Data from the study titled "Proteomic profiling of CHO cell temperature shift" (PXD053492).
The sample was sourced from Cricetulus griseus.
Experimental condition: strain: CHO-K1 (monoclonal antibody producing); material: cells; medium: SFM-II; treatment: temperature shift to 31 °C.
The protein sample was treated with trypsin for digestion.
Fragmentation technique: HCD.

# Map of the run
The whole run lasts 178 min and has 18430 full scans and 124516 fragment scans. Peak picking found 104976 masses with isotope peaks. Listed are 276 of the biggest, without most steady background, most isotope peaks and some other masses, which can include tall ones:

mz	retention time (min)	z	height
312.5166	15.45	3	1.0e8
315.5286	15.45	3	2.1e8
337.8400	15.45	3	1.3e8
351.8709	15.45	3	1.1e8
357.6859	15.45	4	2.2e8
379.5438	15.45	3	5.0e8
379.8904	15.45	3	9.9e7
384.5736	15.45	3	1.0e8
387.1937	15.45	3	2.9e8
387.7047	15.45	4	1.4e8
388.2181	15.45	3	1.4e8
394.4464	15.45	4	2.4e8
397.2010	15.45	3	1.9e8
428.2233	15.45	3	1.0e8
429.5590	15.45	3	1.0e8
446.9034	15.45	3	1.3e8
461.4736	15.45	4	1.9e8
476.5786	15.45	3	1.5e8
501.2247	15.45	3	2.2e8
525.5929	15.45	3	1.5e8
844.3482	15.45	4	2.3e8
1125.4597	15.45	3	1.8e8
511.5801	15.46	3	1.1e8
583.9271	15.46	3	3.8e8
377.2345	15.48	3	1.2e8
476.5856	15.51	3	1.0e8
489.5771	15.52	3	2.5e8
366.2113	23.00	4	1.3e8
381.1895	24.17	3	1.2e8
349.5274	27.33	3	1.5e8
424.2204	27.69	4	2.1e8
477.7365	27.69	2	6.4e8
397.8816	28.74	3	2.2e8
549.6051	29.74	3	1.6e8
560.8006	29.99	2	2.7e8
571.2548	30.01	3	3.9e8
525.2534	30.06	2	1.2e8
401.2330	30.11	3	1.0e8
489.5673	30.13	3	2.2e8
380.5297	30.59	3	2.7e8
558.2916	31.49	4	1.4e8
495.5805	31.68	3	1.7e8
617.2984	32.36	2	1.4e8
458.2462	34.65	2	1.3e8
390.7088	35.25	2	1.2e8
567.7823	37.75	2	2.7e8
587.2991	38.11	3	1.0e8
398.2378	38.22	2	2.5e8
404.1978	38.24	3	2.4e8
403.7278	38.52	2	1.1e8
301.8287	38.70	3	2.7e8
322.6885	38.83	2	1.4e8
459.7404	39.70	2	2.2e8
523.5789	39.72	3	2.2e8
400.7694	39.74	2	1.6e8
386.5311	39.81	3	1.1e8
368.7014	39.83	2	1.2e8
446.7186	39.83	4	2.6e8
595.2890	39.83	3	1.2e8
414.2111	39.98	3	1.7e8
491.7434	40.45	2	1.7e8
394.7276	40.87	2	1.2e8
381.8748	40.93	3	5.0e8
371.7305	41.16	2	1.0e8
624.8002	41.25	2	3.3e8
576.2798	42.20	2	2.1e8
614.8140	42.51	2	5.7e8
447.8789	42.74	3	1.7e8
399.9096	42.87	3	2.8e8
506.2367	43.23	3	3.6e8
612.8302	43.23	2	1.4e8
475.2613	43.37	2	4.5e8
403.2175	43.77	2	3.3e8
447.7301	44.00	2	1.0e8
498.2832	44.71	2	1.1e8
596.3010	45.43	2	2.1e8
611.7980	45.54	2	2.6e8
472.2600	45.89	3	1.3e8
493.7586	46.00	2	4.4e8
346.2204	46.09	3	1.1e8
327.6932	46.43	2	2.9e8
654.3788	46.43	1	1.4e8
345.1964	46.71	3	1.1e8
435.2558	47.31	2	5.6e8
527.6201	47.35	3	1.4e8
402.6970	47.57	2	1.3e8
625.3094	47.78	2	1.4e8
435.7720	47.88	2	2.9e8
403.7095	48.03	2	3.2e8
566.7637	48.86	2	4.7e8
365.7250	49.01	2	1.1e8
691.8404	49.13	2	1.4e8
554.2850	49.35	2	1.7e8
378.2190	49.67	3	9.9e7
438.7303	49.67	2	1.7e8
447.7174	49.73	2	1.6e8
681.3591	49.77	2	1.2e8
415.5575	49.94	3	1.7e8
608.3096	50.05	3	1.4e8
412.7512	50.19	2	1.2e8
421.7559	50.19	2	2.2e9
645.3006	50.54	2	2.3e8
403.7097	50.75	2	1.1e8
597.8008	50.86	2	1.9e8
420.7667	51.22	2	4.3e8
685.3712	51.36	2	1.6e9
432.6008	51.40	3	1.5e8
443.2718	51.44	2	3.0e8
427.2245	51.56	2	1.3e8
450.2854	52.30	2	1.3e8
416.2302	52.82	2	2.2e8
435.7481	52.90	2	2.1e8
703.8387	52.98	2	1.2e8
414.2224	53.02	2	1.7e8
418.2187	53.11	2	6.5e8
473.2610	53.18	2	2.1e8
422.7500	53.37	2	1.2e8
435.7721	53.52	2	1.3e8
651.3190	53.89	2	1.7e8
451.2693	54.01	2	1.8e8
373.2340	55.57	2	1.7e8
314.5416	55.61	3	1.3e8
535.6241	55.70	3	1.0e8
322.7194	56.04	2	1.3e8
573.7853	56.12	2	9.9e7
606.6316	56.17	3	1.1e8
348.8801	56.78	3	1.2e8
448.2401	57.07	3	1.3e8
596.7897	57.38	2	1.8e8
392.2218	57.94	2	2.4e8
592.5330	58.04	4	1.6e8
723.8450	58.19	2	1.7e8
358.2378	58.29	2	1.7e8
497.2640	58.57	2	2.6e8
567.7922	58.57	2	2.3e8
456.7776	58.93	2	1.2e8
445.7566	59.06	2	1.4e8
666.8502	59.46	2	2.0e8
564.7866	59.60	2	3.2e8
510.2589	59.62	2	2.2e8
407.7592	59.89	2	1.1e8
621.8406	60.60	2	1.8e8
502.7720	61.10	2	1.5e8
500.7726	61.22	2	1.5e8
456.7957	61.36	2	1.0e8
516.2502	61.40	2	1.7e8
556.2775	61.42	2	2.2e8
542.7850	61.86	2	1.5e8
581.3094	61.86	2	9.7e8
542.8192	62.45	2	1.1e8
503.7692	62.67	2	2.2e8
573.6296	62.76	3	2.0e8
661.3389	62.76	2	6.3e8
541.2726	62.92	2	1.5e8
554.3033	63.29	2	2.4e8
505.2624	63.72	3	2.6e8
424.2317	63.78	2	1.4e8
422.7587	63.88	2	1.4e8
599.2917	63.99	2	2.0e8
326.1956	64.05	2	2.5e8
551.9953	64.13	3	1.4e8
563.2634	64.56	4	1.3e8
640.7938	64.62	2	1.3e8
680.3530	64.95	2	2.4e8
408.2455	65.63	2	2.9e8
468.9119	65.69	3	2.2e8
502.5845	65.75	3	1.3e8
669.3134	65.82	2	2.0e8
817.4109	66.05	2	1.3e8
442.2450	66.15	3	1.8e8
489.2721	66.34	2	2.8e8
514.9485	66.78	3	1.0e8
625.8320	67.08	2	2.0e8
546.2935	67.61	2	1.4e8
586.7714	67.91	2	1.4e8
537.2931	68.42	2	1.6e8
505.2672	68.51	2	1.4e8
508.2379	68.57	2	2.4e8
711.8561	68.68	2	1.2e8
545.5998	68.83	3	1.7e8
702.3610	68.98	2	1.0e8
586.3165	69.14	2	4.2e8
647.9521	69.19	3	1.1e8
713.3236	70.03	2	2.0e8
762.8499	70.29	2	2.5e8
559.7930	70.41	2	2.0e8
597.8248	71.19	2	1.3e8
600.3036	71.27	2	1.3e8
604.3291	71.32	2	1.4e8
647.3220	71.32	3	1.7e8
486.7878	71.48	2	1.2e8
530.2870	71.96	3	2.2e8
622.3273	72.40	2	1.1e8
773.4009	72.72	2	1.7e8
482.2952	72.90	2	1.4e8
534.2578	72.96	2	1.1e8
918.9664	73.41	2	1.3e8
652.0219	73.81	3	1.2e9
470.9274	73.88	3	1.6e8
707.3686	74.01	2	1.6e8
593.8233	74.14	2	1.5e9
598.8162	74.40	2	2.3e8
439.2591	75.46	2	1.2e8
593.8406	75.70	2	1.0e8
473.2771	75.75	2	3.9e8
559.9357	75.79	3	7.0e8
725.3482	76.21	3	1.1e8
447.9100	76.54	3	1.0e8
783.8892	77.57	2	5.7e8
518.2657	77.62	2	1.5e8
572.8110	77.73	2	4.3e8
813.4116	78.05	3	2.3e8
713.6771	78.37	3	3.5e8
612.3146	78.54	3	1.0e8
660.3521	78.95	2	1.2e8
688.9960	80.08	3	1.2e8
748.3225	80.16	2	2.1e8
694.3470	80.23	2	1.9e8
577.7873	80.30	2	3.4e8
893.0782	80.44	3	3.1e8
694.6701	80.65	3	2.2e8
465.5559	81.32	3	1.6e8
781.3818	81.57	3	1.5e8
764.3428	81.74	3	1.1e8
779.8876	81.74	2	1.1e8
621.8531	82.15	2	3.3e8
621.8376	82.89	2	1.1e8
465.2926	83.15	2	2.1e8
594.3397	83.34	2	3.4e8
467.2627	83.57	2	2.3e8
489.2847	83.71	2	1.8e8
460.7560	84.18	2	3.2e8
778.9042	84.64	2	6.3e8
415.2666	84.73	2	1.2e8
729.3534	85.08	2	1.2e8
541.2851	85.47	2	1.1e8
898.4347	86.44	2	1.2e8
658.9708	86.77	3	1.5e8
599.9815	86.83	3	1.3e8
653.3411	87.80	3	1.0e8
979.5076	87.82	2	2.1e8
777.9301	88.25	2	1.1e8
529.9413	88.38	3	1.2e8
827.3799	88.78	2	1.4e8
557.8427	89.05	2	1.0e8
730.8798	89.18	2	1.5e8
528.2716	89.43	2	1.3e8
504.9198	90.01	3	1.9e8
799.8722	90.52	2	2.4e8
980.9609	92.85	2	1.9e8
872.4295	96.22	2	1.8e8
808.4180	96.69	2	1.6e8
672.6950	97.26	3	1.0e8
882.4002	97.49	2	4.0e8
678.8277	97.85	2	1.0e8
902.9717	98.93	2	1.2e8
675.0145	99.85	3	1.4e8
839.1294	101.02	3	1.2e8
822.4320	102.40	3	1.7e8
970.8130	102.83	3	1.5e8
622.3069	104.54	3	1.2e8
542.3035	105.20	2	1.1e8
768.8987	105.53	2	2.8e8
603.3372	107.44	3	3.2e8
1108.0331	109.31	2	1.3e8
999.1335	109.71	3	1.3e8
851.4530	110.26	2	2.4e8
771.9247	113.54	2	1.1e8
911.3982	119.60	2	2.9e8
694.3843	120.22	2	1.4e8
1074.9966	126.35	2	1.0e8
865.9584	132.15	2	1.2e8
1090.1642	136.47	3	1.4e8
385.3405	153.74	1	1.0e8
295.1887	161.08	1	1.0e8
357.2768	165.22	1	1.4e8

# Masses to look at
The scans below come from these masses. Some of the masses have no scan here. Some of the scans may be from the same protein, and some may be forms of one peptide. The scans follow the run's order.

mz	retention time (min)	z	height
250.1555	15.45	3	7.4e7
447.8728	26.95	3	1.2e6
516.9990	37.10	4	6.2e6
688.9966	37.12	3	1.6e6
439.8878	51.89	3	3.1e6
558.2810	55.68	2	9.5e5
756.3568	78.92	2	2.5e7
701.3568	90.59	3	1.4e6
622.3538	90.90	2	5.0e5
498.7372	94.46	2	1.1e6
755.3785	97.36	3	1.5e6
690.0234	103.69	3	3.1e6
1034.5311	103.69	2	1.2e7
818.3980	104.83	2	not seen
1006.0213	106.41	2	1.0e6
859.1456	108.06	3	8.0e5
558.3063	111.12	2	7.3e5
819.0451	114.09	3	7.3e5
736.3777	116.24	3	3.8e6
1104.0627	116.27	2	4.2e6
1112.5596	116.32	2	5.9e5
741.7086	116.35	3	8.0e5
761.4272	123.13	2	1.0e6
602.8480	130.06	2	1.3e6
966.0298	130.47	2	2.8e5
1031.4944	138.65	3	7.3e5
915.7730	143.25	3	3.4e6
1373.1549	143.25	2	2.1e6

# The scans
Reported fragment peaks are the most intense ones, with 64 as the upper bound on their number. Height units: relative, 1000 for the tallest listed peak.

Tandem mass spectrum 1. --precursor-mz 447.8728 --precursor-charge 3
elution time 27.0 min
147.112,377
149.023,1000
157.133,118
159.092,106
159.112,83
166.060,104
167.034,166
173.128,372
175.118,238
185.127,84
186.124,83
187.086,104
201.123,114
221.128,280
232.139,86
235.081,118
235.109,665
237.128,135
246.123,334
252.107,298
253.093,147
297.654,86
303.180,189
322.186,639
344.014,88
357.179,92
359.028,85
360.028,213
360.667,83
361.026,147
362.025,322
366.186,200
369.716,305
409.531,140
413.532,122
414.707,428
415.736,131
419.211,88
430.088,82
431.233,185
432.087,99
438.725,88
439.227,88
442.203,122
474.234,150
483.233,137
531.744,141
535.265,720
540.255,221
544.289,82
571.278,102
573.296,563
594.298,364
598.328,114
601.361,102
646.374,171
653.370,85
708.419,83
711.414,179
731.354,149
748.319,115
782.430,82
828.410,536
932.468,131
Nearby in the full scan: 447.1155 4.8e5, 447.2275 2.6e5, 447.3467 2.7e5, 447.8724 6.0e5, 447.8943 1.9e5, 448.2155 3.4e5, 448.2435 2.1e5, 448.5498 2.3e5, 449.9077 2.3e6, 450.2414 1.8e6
Candidate sequences:
#1 DFNHPHYQAGR, 99%
From: Cytosolic non-specific dipeptidase (Cndp2, G3I692)
Annotation: {"y1+": 175.118, "y2+": 232.139, "y3+": 303.180, "y4+": 431.233, "y5+": 594.298, "y5++": 297.654, "y6+": 731.354, "y6++": 366.186, "y7+": 828.410, "y7++": 414.707, "y8++": 483.233, "y9++": 540.255, "y10+++": 409.531, "b6+": 748.319, "y9-NH3++": 531.744, "a2+": 235.109, "prec-NH3+++": 442.203}

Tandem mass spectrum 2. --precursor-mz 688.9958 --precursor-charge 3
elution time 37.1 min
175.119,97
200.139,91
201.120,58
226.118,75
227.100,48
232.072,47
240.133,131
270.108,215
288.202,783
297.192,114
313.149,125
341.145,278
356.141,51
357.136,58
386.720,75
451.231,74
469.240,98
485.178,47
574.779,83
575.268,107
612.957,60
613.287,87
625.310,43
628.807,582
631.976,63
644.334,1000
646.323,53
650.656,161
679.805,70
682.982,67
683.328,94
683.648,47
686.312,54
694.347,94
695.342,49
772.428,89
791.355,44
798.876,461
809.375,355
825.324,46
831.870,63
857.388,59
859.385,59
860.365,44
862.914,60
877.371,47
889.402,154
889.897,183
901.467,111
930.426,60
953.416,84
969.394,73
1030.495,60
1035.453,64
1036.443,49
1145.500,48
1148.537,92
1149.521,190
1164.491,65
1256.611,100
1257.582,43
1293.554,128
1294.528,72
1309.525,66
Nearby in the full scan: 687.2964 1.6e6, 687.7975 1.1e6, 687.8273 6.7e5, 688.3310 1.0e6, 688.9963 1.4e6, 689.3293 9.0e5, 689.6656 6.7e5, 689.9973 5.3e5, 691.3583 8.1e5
Candidate sequences:
#1 DGPAKPQDPEEEKPGSDLR, 99%
From: Zinc transporter SLC39A7 (Slc39a7, A0A8C2MX42)
Annotation: {"y1+": 175.119, "y2+": 288.202, "y6+": 644.334, "y7+": 772.428, "y7++": 386.720, "y8+": 901.467, "y11+": 1256.611, "y11++": 628.807, "y14++": 798.876, "y15++": 862.914, "y18+++": 650.656, "b3+": 270.108, "b4+": 341.145, "b5+": 469.240, "b7+": 694.347, "b8+": 809.375, "b12+": 1293.554, "b17++": 889.402, "b5-H2O+": 451.231, "b5-H2O++": 226.118, "a4+": 313.149, "prec-NH3+++": 683.328, "internal AK": 200.139, "internal PE": 227.100, "internal PAK": 297.192, "internal PEE": 356.141, "b17++ M+1": 889.897}

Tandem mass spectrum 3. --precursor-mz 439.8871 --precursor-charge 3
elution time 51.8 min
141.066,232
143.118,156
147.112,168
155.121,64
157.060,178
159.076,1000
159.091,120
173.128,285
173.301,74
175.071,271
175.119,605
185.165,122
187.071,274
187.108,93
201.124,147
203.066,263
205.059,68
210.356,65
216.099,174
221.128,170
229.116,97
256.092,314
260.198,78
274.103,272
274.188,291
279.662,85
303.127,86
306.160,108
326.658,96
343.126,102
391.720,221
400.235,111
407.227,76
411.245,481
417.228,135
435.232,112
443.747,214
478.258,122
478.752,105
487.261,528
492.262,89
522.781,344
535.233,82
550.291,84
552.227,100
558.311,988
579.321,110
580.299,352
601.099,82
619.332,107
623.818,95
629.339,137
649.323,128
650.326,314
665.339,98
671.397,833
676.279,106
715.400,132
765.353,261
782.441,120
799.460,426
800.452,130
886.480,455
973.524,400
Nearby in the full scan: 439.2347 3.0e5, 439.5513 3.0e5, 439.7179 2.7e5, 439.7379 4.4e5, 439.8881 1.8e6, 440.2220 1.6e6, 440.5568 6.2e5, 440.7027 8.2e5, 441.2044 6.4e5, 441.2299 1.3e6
Candidate sequences:
#1 ASDASSQLFHVR, 99%
From: 1-phosphatidylinositol 4,5-bisphosphate phosphodiesterase gamma (Plcg1, A0A9J7K9A8)
Annotation: {"y1+": 175.119, "y2+": 274.188, "y3+": 411.245, "y4+": 558.311, "y4++": 279.662, "y5+": 671.397, "y6+": 799.460, "y6++": 400.235, "y7+": 886.480, "y7++": 443.747, "y8+": 973.524, "y8++": 487.261, "y9++": 522.781, "y10++": 580.299, "y11++": 623.818, "b2+": 159.076, "b3+": 274.103, "y6-NH3+": 782.441, "y6-NH3++": 391.720, "y7-NH3++": 435.232, "y8-H2O++": 478.258, "y8-NH3++": 478.752, "b2-H2O+": 141.066, "b3-H2O+": 256.092, "internal SS-H2O": 157.060, "internal SS": 175.071, "internal DA": 187.071, "internal SD": 203.066, "internal SQ": 216.099, "internal SSQ": 303.127}

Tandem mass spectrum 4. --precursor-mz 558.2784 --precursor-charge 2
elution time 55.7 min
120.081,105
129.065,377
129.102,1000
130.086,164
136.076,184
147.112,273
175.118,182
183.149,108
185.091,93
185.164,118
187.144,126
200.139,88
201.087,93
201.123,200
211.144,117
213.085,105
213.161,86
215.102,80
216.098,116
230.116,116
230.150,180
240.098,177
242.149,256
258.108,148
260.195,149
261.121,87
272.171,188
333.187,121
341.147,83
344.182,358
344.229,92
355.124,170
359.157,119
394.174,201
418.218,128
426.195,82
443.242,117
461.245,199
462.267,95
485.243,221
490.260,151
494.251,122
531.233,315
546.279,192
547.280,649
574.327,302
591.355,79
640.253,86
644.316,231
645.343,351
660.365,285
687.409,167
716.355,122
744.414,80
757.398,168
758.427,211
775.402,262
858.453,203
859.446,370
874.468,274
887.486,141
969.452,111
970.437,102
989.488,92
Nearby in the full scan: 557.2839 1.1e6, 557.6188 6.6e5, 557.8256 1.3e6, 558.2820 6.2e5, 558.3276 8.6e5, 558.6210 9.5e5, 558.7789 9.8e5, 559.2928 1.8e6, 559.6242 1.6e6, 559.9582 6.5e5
Candidate sequences:
#1 GAETLLHSC[+57.0215]K, 99%
From: Cytosolic non-specific dipeptidase (Cndp2, G3I692)
Annotation: {"y1+": 147.112, "y3+": 394.174, "y4+": 531.233, "y5+": 644.316, "y6+": 757.398, "y7+": 858.453, "y8++": 494.251, "b2+": 129.065, "b3+": 258.108, "b4+": 359.157, "b9+": 969.452, "y1-H2O+": 129.102, "y1-NH3+": 130.086, "y8-H2O++": 485.243, "b3-H2O+": 240.098, "b4-H2O+": 341.147, "a3+": 230.116, "internal ETL": 344.182}

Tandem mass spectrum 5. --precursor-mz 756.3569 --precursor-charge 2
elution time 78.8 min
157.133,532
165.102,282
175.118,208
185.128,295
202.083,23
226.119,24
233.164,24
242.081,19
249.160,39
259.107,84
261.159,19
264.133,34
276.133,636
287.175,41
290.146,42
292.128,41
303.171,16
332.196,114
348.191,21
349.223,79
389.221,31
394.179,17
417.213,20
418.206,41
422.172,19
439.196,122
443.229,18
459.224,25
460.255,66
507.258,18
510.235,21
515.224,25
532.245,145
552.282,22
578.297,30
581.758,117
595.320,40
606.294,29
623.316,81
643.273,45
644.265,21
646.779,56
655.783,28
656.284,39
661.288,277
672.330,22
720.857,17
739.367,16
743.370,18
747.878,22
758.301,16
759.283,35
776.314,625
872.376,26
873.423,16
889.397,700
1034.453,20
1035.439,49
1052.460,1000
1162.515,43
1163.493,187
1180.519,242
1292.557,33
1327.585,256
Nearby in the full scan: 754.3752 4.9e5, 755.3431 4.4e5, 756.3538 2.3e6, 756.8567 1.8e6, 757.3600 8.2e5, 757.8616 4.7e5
Candidate sequences:
#1 AIFQYIDENQDR, 99%
From: Cytosolic non-specific dipeptidase (Cndp2, G3I692)
Annotation: {"y1+": 175.118, "y2+": 290.146, "y3+": 418.206, "y4+": 532.245, "y5+": 661.288, "y6+": 776.314, "y7+": 889.397, "y8+": 1052.460, "y9+": 1180.519, "y10+": 1327.585, "b2+": 185.128, "b3+": 332.196, "b4+": 460.255, "b5+": 623.316, "y4-NH3+": 515.224, "y5-H2O+": 643.273, "y5-NH3+": 644.265, "y6-H2O+": 758.301, "y6-NH3+": 759.283, "y7-NH3+": 872.376, "y8-H2O+": 1034.453, "y8-NH3+": 1035.439, "y9-H2O+": 1162.515, "y9-NH3+": 1163.493, "y9-H2O++": 581.758, "y10-NH3++": 655.783, "b4-NH3+": 443.229, "b5-NH3+": 606.294, "a2+": 157.133, "a5+": 595.320, "internal IF-CO": 233.164, "internal IF": 261.159, "internal QY-CO": 264.133, "internal FQ": 276.133, "internal QY": 292.128, "internal FQY": 439.196, "internal IFQY": 552.282, "y10-NH3++ M+1": 656.284}

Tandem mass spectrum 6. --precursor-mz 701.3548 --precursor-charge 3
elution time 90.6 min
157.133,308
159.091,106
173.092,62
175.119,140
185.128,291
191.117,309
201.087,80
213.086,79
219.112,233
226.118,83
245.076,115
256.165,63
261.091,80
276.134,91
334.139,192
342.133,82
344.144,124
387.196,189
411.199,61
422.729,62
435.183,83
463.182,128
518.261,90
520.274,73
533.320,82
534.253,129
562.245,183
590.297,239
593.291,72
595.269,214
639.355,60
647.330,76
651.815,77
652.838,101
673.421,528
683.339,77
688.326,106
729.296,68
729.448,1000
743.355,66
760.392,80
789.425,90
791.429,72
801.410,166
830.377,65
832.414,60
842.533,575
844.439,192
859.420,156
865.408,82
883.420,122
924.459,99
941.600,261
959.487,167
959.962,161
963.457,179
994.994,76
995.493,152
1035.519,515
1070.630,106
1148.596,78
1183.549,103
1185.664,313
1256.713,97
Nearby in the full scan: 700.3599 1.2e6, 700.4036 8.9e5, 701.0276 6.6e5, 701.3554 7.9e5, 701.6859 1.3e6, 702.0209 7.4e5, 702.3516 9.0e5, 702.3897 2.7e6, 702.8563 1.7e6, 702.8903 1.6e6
Candidate sequences:
#1 IAAEYYDKLPQYNSWIK, 90%
From: Sphingolipid delta(4)-desaturase DES1 (Degs1, A0A3L7HKN4)
Annotation: {"y8+": 1035.519, "y8++": 518.261, "y9+": 1148.596, "y13++": 859.420, "y15++": 959.487, "y16++": 994.994, "b2+": 185.128, "b3+": 256.165, "a2+": 157.133, "Imm-W": 159.091, "y16++ M+1": 995.493}
Probably co-isolated: AFGYMEIPC[+57.0215]VSK [z=2] - b2+ 219.112, b3+ 276.134, y5+ 590.297, y7+ 832.414, y8+ 963.457, y10+ 1183.549

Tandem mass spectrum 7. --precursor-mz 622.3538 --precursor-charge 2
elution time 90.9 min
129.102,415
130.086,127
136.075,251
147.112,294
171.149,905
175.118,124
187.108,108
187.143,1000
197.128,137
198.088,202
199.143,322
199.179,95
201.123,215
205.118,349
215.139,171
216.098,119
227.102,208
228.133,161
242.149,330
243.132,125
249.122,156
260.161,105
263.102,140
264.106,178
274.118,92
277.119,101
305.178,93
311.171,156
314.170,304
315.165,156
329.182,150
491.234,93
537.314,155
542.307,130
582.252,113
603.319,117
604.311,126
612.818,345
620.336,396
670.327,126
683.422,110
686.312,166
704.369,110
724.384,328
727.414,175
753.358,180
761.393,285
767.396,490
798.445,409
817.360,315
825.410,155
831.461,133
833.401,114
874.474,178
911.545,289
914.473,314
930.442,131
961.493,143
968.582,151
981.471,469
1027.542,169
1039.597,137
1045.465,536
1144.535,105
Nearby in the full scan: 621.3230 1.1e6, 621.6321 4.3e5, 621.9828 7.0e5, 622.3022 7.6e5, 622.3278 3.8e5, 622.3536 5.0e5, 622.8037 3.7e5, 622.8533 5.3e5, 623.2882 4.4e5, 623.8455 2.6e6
Candidate sequences:
#1 KLAEWVAIQSV, 75%
From: Cytosolic non-specific dipeptidase (Cndp2, G3I692), if the peptide is right
Annotation: {"y2+": 205.118, "b6+": 727.414, "b7+": 798.445, "b8+": 911.545, "b9+": 1039.597, "y2-H2O+": 187.108, "y3-H2O+": 315.165, "y8-NH3+": 914.473}

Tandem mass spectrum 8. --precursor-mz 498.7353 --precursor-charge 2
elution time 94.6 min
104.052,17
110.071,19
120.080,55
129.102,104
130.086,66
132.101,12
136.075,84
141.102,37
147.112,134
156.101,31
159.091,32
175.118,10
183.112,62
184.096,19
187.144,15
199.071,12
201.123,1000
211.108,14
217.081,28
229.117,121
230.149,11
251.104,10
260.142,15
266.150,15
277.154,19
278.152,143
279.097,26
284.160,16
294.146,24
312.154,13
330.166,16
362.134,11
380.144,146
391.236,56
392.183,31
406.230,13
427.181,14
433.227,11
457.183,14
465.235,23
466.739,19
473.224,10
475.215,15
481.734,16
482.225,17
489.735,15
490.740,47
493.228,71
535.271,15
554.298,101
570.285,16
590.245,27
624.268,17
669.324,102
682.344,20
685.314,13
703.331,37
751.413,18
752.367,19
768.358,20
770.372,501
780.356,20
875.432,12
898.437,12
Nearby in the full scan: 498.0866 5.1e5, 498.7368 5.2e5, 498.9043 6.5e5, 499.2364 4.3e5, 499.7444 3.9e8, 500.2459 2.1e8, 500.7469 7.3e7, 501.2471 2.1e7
Candidate sequences:
#1 DITYEPMK, 95%
From: BTB/POZ domain-containing protein KCTD19 (Kctd19, A0A9J7GWT4)
Annotation: {"y1+": 147.112, "y2+": 278.152, "y6+": 768.358, "b2+": 229.117, "b3+": 330.166, "b4+": 493.228, "y1-H2O+": 129.102, "y1-NH3+": 130.086, "y2-H2O+": 260.142, "b2-H2O+": 211.108, "b3-H2O+": 312.154, "b4-H2O+": 475.215, "a2+": 201.123, "a4+": 465.235, "prec-H2O++": 489.735, "Imm-M": 104.052, "Imm-Y": 136.075}

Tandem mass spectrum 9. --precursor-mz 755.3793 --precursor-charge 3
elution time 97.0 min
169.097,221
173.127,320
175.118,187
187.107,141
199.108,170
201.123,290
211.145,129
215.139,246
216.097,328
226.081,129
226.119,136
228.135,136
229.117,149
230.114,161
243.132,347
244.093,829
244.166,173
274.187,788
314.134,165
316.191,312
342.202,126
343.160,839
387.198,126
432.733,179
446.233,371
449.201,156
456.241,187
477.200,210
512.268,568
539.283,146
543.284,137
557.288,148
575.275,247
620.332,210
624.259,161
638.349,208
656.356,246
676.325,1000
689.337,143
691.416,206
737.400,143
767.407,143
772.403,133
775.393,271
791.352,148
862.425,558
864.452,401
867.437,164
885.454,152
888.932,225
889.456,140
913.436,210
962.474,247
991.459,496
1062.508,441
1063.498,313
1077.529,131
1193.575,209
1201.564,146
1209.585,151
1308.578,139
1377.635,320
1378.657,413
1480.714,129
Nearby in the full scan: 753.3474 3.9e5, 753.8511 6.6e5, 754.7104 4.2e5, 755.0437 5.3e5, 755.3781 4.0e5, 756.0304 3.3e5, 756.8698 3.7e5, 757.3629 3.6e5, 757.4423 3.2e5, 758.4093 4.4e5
Candidate sequences:
#1 IEVFPAKENGDLSPFSGTSLR, 90%
From: 1-phosphatidylinositol 4,5-bisphosphate phosphodiesterase gamma (Plcg1, A0A9J7K9A8)
Annotation: {"y1+": 175.118, "y6+": 620.332, "y7+": 767.407, "y8+": 864.452, "y8++": 432.733, "b2+": 243.132, "b3+": 342.202, "b10++": 543.284, "b14-NH3+": 1480.714, "a2+": 215.139}
Probably co-isolated: NEVITVQTPAFAESVTEGDVR [z=3] - b2+ 244.093, y2+ 274.187, b3+ 343.160, y4+ 446.233, b4+ 456.241, b5+ 557.288, y5+ 575.275, b6+ 656.356, y6+ 676.325, y7+ 775.393, y8+ 862.425, y10+ 1062.508

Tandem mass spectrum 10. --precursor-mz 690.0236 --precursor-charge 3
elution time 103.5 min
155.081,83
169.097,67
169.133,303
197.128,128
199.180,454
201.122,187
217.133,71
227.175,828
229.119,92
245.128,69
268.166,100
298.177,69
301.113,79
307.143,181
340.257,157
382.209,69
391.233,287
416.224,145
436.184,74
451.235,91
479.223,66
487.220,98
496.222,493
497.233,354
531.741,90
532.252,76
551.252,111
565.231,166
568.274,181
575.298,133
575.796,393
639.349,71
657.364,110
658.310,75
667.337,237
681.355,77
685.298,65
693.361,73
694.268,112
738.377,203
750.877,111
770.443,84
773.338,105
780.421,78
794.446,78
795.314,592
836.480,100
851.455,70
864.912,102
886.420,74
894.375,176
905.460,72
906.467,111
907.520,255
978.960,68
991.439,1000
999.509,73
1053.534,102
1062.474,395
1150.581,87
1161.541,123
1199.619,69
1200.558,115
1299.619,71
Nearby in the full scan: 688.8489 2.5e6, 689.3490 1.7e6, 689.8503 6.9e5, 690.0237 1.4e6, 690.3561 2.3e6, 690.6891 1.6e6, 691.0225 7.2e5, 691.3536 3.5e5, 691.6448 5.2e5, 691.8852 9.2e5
Candidate sequences:
#1 ILIPGINDAVAPVTEEEC[+57.0215]K, 99%
From: Cytosolic non-specific dipeptidase (Cndp2, G3I692)
Annotation: {"y2+": 307.143, "y3+": 436.184, "y4+": 565.231, "y5+": 694.268, "y6+": 795.314, "y7+": 894.375, "y8+": 991.439, "y8++": 496.222, "y9+": 1062.474, "y9++": 531.741, "y10+": 1161.541, "y16++": 864.912, "b2+": 227.175, "b3+": 340.257, "b8+": 836.480, "b9+": 907.520, "y8-H2O++": 487.220, "a2+": 199.180, "internal PG": 155.081, "internal AP": 169.097, "internal PV-CO": 169.133, "internal PV": 197.128, "internal VT": 201.122, "internal IPG": 268.166, "internal PVT": 298.177, "internal NDA": 301.113, "internal PGIN": 382.209, "internal PGIND": 497.233, "internal PGINDA": 568.274, "internal PVTEEE": 685.298}
Probably co-isolated: LDNNLDSVSLLIDHVC[+57.0215]SR [z=3] - b2+ 229.119, y5+ 658.310, y6+ 773.338, y7+ 886.420, y10+ 1199.619

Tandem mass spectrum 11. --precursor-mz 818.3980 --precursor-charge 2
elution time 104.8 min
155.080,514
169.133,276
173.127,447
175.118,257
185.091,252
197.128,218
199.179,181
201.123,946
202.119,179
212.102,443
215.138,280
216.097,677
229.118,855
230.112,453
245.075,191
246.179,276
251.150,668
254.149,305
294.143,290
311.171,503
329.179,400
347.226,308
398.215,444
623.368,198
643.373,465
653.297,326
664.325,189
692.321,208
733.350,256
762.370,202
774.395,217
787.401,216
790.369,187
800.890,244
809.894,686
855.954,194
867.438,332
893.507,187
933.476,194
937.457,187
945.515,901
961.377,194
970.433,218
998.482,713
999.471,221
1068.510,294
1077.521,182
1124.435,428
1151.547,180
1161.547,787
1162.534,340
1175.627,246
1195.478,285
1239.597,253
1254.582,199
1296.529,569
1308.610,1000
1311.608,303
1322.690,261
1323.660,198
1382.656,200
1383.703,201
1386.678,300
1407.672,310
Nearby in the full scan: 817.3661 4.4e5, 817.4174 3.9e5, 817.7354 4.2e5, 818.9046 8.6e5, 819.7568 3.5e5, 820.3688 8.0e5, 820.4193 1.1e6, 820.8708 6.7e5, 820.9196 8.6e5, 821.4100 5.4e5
Candidate sequences:
#1 GPVAGWMN[+0.9840]ALEAYQK, 35%
#2 GPVAGWMNALEAYQ[+0.9840]K, 25%
From: Cytosolic non-specific dipeptidase (Cndp2, G3I692), if the peptide is right
Annotation (best match): {"y8+": 937.457, "y9+": 1068.510, "y10+": 1254.582, "y11+": 1311.608, "y12+": 1382.656, "b2+": 155.080, "b3+": 254.149, "b10+": 998.482, "prec-NH3++": 809.894}

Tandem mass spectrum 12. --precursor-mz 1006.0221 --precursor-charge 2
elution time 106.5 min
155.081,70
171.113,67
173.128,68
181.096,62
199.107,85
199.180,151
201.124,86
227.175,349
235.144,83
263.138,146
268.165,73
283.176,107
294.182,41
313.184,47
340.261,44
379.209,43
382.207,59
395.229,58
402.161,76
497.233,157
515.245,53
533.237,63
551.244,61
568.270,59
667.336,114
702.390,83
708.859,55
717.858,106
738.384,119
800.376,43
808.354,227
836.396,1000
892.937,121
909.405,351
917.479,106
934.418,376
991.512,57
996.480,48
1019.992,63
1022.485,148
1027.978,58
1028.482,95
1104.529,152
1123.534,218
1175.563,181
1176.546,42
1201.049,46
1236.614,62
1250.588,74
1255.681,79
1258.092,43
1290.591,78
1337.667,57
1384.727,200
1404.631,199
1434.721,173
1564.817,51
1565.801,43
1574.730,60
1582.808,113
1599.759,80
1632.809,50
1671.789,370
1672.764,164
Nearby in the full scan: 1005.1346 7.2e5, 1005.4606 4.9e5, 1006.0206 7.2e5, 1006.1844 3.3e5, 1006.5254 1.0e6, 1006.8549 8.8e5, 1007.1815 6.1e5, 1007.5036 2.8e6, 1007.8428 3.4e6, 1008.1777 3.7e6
Against scan 10, the neutral mass is about 57.02 Da lighter. Recurring here: scan 10's b2+ and b3+. Shifted by that mass, divided by the ion's charge: scan 10's y8+ to 934.418, y10+ to 1104.529, y16++ to 836.396.
Candidate sequences:
#1 ILIPGINDAVAPVTEEECK, 90%
From: Cytosolic non-specific dipeptidase (Cndp2, G3I692)
Annotation: {"y8+": 934.418, "y10+": 1104.529, "y11+": 1175.563, "y12+": 1290.591, "y13+": 1404.631, "y15+": 1574.730, "y16+": 1671.789, "y16++": 836.396, "y17++": 892.937, "b2+": 227.175, "b3+": 340.261, "a2+": 199.180, "internal IPG": 268.165, "internal PGIN": 382.207, "internal PGIND": 497.233, "internal PGINDA": 568.270}

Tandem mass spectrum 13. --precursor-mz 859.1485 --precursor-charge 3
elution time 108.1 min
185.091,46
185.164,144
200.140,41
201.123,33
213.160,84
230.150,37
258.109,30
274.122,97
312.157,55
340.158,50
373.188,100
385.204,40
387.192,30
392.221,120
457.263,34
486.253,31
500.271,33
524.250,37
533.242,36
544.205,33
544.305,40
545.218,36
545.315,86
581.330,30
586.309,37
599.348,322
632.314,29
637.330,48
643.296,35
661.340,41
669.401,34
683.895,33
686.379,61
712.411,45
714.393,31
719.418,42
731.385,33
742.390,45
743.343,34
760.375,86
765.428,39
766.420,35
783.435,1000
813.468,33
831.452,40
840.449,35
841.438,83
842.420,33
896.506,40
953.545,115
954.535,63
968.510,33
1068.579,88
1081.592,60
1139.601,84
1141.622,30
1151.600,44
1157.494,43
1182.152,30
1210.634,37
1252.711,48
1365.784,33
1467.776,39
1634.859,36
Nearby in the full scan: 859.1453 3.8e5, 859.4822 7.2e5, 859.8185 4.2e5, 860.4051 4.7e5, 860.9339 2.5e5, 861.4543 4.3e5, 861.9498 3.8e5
Candidate sequences:
#1 VLGDTLLTKPVDIAADGLPSPNQLK, 99%
From: 1-phosphatidylinositol 4,5-bisphosphate phosphodiesterase gamma (Plcg1, A0A9J7K9A8)
Annotation: {"y6+": 686.379, "y7+": 783.435, "y7++": 392.221, "y8+": 896.506, "y9+": 953.545, "y10+": 1068.579, "y11+": 1139.601, "y12+": 1210.634, "y16+": 1634.859, "y23++": 1182.152, "b2+": 213.160, "b4+": 385.204, "b5+": 486.253, "b6+": 599.348, "b7+": 712.411, "b8+": 813.468, "b12+": 1252.711, "b13+": 1365.784, "b17++": 840.449, "y7-H2O+": 765.428, "y7-NH3+": 766.420, "b6-H2O+": 581.330, "b17-H2O++": 831.452, "a2+": 185.164, "internal PS": 185.091, "internal TK": 230.150, "internal AAD": 258.109, "internal PVD": 312.157, "internal PNQ": 340.158, "internal PSPNQL": 637.330}

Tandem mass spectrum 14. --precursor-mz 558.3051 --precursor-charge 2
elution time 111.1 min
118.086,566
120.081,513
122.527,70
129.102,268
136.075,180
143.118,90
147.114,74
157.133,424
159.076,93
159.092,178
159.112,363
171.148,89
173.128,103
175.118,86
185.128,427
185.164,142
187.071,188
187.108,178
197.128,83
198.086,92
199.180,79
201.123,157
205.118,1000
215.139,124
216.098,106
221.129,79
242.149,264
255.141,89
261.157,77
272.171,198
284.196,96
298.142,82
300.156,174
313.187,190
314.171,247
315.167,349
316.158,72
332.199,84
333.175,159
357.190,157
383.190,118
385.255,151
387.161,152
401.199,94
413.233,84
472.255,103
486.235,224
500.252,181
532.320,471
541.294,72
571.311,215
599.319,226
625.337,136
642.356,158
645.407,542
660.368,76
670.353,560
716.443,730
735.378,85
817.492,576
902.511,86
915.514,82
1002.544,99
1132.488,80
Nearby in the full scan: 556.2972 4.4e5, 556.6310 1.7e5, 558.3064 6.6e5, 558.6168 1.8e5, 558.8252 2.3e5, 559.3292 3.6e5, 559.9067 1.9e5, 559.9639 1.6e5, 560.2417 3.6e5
Candidate sequences:
#1 LAEWVAIQSV, 99%
From: Cytosolic non-specific dipeptidase (Cndp2, G3I692)
Annotation: {"y1+": 118.086, "y2+": 205.118, "y3+": 333.175, "b2+": 185.128, "b3+": 314.171, "b4+": 500.252, "b5+": 599.319, "b6+": 670.353, "y2-H2O+": 187.108, "y3-H2O+": 315.167, "a2+": 157.133, "a4+": 472.255, "a6+": 642.356, "internal VAI": 284.196, "internal AIQ": 313.187, "internal WVA": 357.190, "internal AEWV": 486.235, "Imm-W": 159.092}

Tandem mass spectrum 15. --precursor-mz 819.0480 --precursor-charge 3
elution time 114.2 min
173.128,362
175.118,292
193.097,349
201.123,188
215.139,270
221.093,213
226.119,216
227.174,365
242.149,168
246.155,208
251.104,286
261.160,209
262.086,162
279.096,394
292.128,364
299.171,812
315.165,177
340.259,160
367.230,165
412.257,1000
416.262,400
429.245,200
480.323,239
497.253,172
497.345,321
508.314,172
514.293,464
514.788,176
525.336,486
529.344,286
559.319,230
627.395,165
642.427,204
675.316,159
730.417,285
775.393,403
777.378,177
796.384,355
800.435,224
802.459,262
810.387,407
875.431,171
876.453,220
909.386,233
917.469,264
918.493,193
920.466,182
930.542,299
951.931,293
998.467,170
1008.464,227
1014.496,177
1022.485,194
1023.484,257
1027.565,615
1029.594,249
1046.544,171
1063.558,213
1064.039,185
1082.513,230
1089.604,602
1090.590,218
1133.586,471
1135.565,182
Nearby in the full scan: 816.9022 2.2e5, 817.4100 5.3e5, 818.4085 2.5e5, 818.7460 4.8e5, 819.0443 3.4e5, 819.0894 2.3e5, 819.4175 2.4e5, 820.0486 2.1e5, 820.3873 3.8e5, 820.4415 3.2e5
Candidate sequences:
#1 DYIQSTMETENDPQC[+57.0215]LLGLAR at M+1, 85%
From: non-specific serine/threonine protein kinase (Tp53rk, A0A8C2MBW2)
Annotation: {"y1+": 175.118, "y2+": 246.155, "y4+": 416.262, "y5+": 529.344, "y6+": 642.427, "y7+": 802.459, "y9+": 1027.565, "y9++": 514.293, "b2+": 279.096, "a2+": 251.104, "internal GLA": 242.149}

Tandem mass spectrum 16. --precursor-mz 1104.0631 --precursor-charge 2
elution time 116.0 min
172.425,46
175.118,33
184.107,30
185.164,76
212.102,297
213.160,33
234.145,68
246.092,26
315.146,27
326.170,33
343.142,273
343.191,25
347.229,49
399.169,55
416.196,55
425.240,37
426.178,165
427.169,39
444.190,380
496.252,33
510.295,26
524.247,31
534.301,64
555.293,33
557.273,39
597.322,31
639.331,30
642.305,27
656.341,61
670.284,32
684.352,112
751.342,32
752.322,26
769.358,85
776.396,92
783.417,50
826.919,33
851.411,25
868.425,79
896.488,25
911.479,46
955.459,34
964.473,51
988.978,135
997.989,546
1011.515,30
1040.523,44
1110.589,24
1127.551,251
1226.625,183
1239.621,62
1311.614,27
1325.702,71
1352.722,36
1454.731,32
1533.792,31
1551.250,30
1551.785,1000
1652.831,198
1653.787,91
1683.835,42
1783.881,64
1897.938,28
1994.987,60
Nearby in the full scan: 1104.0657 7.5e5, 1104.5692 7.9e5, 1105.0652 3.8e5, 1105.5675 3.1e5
Candidate sequences:
#1 LVPNMTPEVVSEQVSSYLSK, 99%
From: Cytosolic non-specific dipeptidase (Cndp2, G3I692)
Annotation: {"y2+": 234.145, "y3+": 347.229, "y4+": 510.295, "y5+": 597.322, "y6+": 684.352, "y7+": 783.417, "y8+": 911.479, "y9+": 1040.523, "y10+": 1127.551, "y11+": 1226.625, "y12+": 1325.702, "y13+": 1454.731, "y14+": 1551.785, "y14++": 776.396, "y15+": 1652.831, "y15++": 826.919, "y16+": 1783.881, "y17+": 1897.938, "y18+": 1994.987, "y18++": 997.989, "b2+": 213.160, "b5+": 555.293, "b6+": 656.341, "y14-H2O+": 1533.792, "y18-H2O++": 988.978, "b9-NH3+": 964.473, "a2+": 185.164, "internal PN-CO": 184.107, "internal PN": 212.102, "internal NM": 246.092, "internal PEV": 326.170, "internal PNM": 343.142, "internal PEVV": 425.240, "internal PNMT": 444.190, "internal PNMTPE": 670.284}

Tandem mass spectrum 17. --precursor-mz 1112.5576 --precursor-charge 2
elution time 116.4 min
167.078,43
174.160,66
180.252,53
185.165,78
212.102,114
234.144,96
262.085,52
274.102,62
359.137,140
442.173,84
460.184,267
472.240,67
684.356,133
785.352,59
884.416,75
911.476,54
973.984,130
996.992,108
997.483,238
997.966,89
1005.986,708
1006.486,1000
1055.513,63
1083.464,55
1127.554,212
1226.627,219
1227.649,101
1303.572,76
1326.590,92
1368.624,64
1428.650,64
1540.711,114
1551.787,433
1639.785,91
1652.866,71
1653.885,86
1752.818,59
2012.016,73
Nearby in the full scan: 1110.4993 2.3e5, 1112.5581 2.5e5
Candidate sequences:
#1 LVPNM[+15.9949]TPEVVSEQVSSYLSK at M+1, 85%
From: Cytosolic non-specific dipeptidase (Cndp2, G3I692)
Annotation: {"y2+": 234.144, "y6+": 684.356, "y8+": 911.476, "y10+": 1127.554, "y11+": 1226.627, "y14+": 1551.787, "y18++": 1005.986, "y19++": 1055.513, "y18-CH4SO++": 973.984, "y18-H2O++": 996.992, "a2+": 185.165, "internal PN": 212.102, "internal NM[+15.9949]": 262.085, "internal PNM[+15.9949]": 359.137, "internal PNM[+15.9949]T": 460.184, "y18++ M+1": 1006.486}

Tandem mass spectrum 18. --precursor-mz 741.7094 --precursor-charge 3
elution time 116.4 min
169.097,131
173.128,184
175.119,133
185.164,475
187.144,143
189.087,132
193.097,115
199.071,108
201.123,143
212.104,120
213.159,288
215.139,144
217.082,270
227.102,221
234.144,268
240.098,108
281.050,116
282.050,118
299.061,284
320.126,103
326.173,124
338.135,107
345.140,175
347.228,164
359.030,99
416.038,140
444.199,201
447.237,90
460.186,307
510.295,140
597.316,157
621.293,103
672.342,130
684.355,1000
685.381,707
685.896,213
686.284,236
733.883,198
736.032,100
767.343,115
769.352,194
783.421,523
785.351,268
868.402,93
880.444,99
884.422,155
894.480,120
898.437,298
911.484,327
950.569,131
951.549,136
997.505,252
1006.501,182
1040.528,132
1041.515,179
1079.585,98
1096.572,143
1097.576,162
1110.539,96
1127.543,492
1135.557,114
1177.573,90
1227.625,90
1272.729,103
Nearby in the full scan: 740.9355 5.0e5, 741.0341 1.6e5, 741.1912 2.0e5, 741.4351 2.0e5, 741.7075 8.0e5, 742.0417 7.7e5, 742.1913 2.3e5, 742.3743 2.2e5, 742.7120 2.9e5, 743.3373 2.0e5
Relative to scan 16, this peptide measures about 15.99 Da heavier. The peaks in common include scan 16's y3+, y4+, y5+, y6+, y7+, y8+, y9+ and y10+. Moved by the same mass: scan 16's b6+ to 672.342.
Candidate sequences:
#1 LVPNM[+15.9949]TPEVVSEQVSSYLSK, 99%
From: Cytosolic non-specific dipeptidase (Cndp2, G3I692)
Annotation: {"y2+": 234.144, "y3+": 347.228, "y4+": 510.295, "y5+": 597.316, "y6+": 684.355, "y7+": 783.421, "y8+": 911.484, "y9+": 1040.528, "y10+": 1127.543, "b2+": 213.159, "b6+": 672.342, "b8+": 898.437, "b9+": 997.505, "b10+": 1096.572, "y8-H2O++": 447.237, "y10-NH3+": 1110.539, "a2+": 185.164, "prec-NH3+++": 736.032, "internal LS-CO": 173.128, "internal SE-CO": 189.087, "internal SE-H2O": 199.071, "internal LS": 201.123, "internal PN": 212.104, "internal SE": 217.082, "internal PE": 227.102, "internal SSY-H2O": 320.126, "internal PEV": 326.173, "internal SSY": 338.135, "internal SEQ": 345.140, "internal PNM[+15.9949]T": 460.186, "internal PNM[+15.9949]TPE": 686.284, "b10+ M+1": 1097.576}

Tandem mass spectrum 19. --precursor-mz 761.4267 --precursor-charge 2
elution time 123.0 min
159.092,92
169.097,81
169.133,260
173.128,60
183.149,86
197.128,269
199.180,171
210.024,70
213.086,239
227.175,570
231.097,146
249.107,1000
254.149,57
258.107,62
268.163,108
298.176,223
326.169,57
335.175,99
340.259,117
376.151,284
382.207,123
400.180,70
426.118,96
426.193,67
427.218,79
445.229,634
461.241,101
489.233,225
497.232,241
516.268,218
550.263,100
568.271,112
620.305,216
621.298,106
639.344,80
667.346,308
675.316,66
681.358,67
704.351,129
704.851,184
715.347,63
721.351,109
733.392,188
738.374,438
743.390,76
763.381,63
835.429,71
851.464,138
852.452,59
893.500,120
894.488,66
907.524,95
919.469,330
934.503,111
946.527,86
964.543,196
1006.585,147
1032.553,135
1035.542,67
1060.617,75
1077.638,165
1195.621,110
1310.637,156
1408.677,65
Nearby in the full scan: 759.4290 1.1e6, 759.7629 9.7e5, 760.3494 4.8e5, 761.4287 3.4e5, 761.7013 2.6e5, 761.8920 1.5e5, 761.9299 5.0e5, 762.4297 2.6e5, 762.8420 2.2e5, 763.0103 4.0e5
Against scan 12, the neutral mass is about 489.19 Da lighter. The peaks in common include scan 12's b2+ and b3+. Moved by the same mass: that scan's y8+ to 445.229 (y4+ here).
Candidate sequences:
#1 ILIPGINDAVAPVTE, 90%
From: Cytosolic non-specific dipeptidase (Cndp2, G3I692)
Annotation: {"y2+": 249.107, "y4+": 445.229, "y5+": 516.268, "b2+": 227.175, "b3+": 340.259, "b9+": 907.524, "b10+": 1006.585, "b11+": 1077.638, "y2-H2O+": 231.097, "y4-H2O+": 427.218, "a2+": 199.180, "internal IPG": 268.163, "internal PVT": 298.176, "internal PGIN": 382.207, "internal GIND": 400.180, "internal PGIND": 497.232, "internal PGINDA": 568.271}

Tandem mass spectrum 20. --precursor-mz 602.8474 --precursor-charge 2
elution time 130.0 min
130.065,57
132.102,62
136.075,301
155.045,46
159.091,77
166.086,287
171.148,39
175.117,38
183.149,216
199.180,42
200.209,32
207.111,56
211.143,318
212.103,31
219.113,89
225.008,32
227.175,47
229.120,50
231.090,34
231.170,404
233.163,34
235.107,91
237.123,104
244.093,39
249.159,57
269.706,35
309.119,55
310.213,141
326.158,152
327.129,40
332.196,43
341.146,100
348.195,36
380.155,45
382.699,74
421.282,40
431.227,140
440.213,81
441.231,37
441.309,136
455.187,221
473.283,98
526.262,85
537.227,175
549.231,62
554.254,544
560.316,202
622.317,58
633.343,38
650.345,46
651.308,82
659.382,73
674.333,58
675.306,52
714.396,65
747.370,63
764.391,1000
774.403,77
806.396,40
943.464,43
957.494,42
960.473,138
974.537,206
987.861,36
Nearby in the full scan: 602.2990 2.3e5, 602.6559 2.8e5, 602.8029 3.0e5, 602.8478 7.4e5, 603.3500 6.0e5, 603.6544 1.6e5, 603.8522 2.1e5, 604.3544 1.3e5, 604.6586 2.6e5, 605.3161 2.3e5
Candidate sequences:
#1 NPDQVPIPIVL, 99%
From: Rho GTPase-activating protein 1 (Arhgap1, G3GYJ1)
Annotation: {"y1+": 132.102, "y2+": 231.170, "y4+": 441.309, "b2+": 212.103, "b3+": 327.129, "b4+": 455.187, "b5+": 554.254, "b6+": 651.308, "b7+": 764.391, "b3-H2O+": 309.119, "b5-NH3+": 537.227, "b7-NH3+": 747.370, "b9-NH3+": 957.494, "a5+": 526.262, "internal PI-CO": 183.149, "internal PI": 211.143, "internal DQ": 244.093, "internal VPI": 310.213, "internal PDQ": 341.146, "internal PIPI": 421.282, "internal PDQV": 440.213, "internal PDQVPI": 650.345}

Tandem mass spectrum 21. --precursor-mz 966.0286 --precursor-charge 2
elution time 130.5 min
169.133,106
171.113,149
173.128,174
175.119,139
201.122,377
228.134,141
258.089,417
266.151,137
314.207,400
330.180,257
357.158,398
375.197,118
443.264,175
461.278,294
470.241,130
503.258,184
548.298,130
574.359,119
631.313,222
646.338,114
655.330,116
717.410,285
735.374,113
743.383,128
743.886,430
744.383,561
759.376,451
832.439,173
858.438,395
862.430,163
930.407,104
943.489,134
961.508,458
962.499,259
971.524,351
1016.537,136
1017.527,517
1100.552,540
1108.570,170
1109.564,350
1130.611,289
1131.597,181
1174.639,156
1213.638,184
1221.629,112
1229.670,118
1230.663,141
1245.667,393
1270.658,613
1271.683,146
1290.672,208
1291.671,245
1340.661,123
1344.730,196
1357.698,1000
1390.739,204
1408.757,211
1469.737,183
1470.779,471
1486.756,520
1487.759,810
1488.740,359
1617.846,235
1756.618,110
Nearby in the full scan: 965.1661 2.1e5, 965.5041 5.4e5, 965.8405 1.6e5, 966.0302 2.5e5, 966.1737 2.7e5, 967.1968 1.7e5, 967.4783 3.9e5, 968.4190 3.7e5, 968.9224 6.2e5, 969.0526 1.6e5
Candidate sequences:
#1 SLLFLSGLELVQQGAEAR, 99%
From: non-specific serine/threonine protein kinase (Tp53rk, A0A8C2MBW2)
Annotation: {"y1+": 175.119, "y3+": 375.197, "y5+": 503.258, "y6+": 631.313, "y7+": 759.376, "y8+": 858.438, "y9+": 971.524, "y10+": 1100.552, "y11+": 1213.638, "y12+": 1270.658, "y13+": 1357.698, "y14+": 1470.779, "y15+": 1617.846, "b2+": 201.122, "b3+": 314.207, "b4+": 461.278, "b5+": 574.359, "y13-NH3+": 1340.661, "b4-H2O+": 443.264, "a2+": 173.128}

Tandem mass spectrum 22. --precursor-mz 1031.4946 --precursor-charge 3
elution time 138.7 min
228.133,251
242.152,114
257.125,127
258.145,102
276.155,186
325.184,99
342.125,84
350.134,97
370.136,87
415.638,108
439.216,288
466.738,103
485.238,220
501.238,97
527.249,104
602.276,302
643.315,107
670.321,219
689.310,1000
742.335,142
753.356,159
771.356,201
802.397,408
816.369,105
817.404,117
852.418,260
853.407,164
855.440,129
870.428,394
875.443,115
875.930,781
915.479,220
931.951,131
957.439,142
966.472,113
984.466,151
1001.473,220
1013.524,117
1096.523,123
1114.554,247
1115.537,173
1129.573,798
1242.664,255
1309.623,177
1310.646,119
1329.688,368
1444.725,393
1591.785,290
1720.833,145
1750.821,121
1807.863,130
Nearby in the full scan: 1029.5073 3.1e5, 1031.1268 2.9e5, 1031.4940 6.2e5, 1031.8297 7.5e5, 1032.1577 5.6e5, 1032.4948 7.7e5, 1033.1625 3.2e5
Candidate sequences:
#1 VQQEGQTVMLGNSEFDSLVDLISYYEK, 99%
From: 1-phosphatidylinositol 4,5-bisphosphate phosphodiesterase gamma (Plcg1, A0A9J7K9A8)
Annotation: {"y2+": 276.155, "y3+": 439.216, "y4+": 602.276, "y5+": 689.310, "y6+": 802.397, "y7+": 915.479, "y9+": 1129.573, "y10+": 1242.664, "y11+": 1329.688, "y12+": 1444.725, "y13+": 1591.785, "y14+": 1720.833, "y15+": 1807.863, "b2+": 228.133, "b4+": 485.238, "b6+": 670.321, "b7+": 771.356, "b8+": 870.428, "b9+": 1001.473, "b10+": 1114.554, "y2-H2O+": 258.145, "b7-H2O+": 753.356, "b8-H2O+": 852.418, "b8-NH3+": 853.407, "internal QQ": 257.125, "internal FDS": 350.134, "internal ISYY": 527.249}

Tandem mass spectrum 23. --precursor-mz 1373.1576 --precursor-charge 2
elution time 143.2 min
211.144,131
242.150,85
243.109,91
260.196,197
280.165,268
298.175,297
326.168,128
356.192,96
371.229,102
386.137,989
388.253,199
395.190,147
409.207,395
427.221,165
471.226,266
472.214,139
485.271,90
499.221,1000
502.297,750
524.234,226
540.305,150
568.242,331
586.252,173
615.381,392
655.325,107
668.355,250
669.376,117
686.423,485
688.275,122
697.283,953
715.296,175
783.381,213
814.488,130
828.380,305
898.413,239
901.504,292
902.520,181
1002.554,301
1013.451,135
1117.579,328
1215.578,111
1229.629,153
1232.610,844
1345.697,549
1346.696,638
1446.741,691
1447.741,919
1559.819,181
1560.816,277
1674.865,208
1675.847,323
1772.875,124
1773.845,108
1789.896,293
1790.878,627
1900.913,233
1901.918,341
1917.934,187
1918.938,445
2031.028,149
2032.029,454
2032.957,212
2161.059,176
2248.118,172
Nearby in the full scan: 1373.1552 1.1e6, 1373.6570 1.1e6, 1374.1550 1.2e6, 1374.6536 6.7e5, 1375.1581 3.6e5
Candidate sequences:
#1 [+42.0106]-MDPLSELQDDLTLDDTSQALNQLK, 99%
From: Rho GTPase-activating protein 1 (Arhgap1, G3GYJ1)
Annotation: {"y2+": 260.196, "y3+": 388.253, "y4+": 502.297, "y5+": 615.381, "y6+": 686.423, "y7+": 814.488, "y8+": 901.504, "y9+": 1002.554, "y10+": 1117.579, "y11+": 1232.610, "y12+": 1345.697, "y13+": 1446.741, "y14+": 1559.819, "y15+": 1674.865, "y16+": 1789.896, "y17+": 1917.934, "y18+": 2031.028, "b3+": 386.137, "b4+": 499.221, "b5+": 586.252, "b6+": 715.296, "b7+": 828.380, "y3-NH3+": 371.229, "y4-NH3+": 485.271, "y11-NH3+": 1215.578, "y16-NH3+": 1772.875, "y17-NH3+": 1900.913, "b5-H2O+": 568.242, "b6-H2O+": 697.283, "a4+": 471.226, "internal PL": 211.144, "internal LQ": 242.150, "internal NQ": 243.109, "internal PLS-H2O": 280.165, "internal PLS": 298.175, "internal DPL": 326.168, "internal LNQ": 356.192, "internal PLSE": 427.221, "internal PLSEL": 540.305, "y12+ M+1": 1346.696, "y13+ M+1": 1447.741, "y14+ M+1": 1560.816, "y17-NH3+ M+1": 1901.918}

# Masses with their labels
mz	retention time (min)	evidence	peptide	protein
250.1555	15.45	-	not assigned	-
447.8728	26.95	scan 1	DFNHPHYQAGR	Cndp2
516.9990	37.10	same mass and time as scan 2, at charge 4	DGPAKPQDPEEEKPGSDLR	Slc39a7
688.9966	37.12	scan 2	DGPAKPQDPEEEKPGSDLR	Slc39a7
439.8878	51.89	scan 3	ASDASSQLFHVR	Plcg1
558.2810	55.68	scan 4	GAETLLHSC[+57.0215]K	Cndp2
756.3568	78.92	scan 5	AIFQYIDENQDR	Cndp2
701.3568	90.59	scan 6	IAAEYYDKLPQYNSWIK	Degs1
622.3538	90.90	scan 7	KLAEWVAIQSV (uncertain)	Cndp2, if the peptide is right
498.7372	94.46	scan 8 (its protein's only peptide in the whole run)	DITYEPMK	Kctd19 (rests on one peptide)
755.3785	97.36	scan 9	IEVFPAKENGDLSPFSGTSLR	Plcg1
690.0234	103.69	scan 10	ILIPGINDAVAPVTEEEC[+57.0215]K	Cndp2
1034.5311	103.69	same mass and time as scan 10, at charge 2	ILIPGINDAVAPVTEEEC[+57.0215]K	Cndp2
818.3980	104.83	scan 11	GPVAGWMN[+0.9840]ALEAYQK (only a guess)	Cndp2, if the peptide is right
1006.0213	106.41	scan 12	ILIPGINDAVAPVTEEECK	Cndp2
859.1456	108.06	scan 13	VLGDTLLTKPVDIAADGLPSPNQLK	Plcg1
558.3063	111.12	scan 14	LAEWVAIQSV	Cndp2
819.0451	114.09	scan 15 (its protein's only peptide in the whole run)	DYIQSTMETENDPQC[+57.0215]LLGLAR at M+1	Tp53rk (rests on one peptide)
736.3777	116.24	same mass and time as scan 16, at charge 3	LVPNMTPEVVSEQVSSYLSK	Cndp2
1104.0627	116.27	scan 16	LVPNMTPEVVSEQVSSYLSK	Cndp2
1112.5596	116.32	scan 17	LVPNM[+15.9949]TPEVVSEQVSSYLSK at M+1	Cndp2
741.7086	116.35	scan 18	LVPNM[+15.9949]TPEVVSEQVSSYLSK	Cndp2
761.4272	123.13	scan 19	ILIPGINDAVAPVTE	Cndp2
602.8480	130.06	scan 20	NPDQVPIPIVL	Arhgap1
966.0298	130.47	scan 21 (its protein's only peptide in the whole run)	SLLFLSGLELVQQGAEAR	Tp53rk (rests on one peptide)
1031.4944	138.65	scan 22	VQQEGQTVMLGNSEFDSLVDLISYYEK	Plcg1
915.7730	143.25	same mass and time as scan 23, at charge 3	[+42.0106]-MDPLSELQDDLTLDDTSQALNQLK	Arhgap1
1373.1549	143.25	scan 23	[+42.0106]-MDPLSELQDDLTLDDTSQALNQLK	Arhgap1

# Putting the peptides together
- Scans 1, 4, 5, 10, 12, 14, 16, 17, 18 and 19: 7 peptides of Cytosolic non-specific dipeptidase (Cndp2, G3I692). These scans cover residues 6-17, 22-31, 257-275, 292-301, 344-363 and 388-398 of its 475 residues. Scans 7 and 11 may belong here too.
- Scans 3, 9, 13 and 22: 4 peptides of 1-phosphatidylinositol 4,5-bisphosphate phosphodiesterase gamma (Plcg1, A0A9J7K9A8). These scans cover residues 433-457, 718-744, 1210-1230 and 1233-1244 of its 1320 residues.
- Scans 15 and 21: 2 peptides of non-specific serine/threonine protein kinase (Tp53rk, A0A8C2MBW2). These scans cover residues 28-45 and 123-143 of its 252 residues.
- Scans 20 and 23: 2 peptides of Rho GTPase-activating protein 1 (Arhgap1, G3GYJ1). These scans cover residues 1-24 and 253-263 of its 439 residues.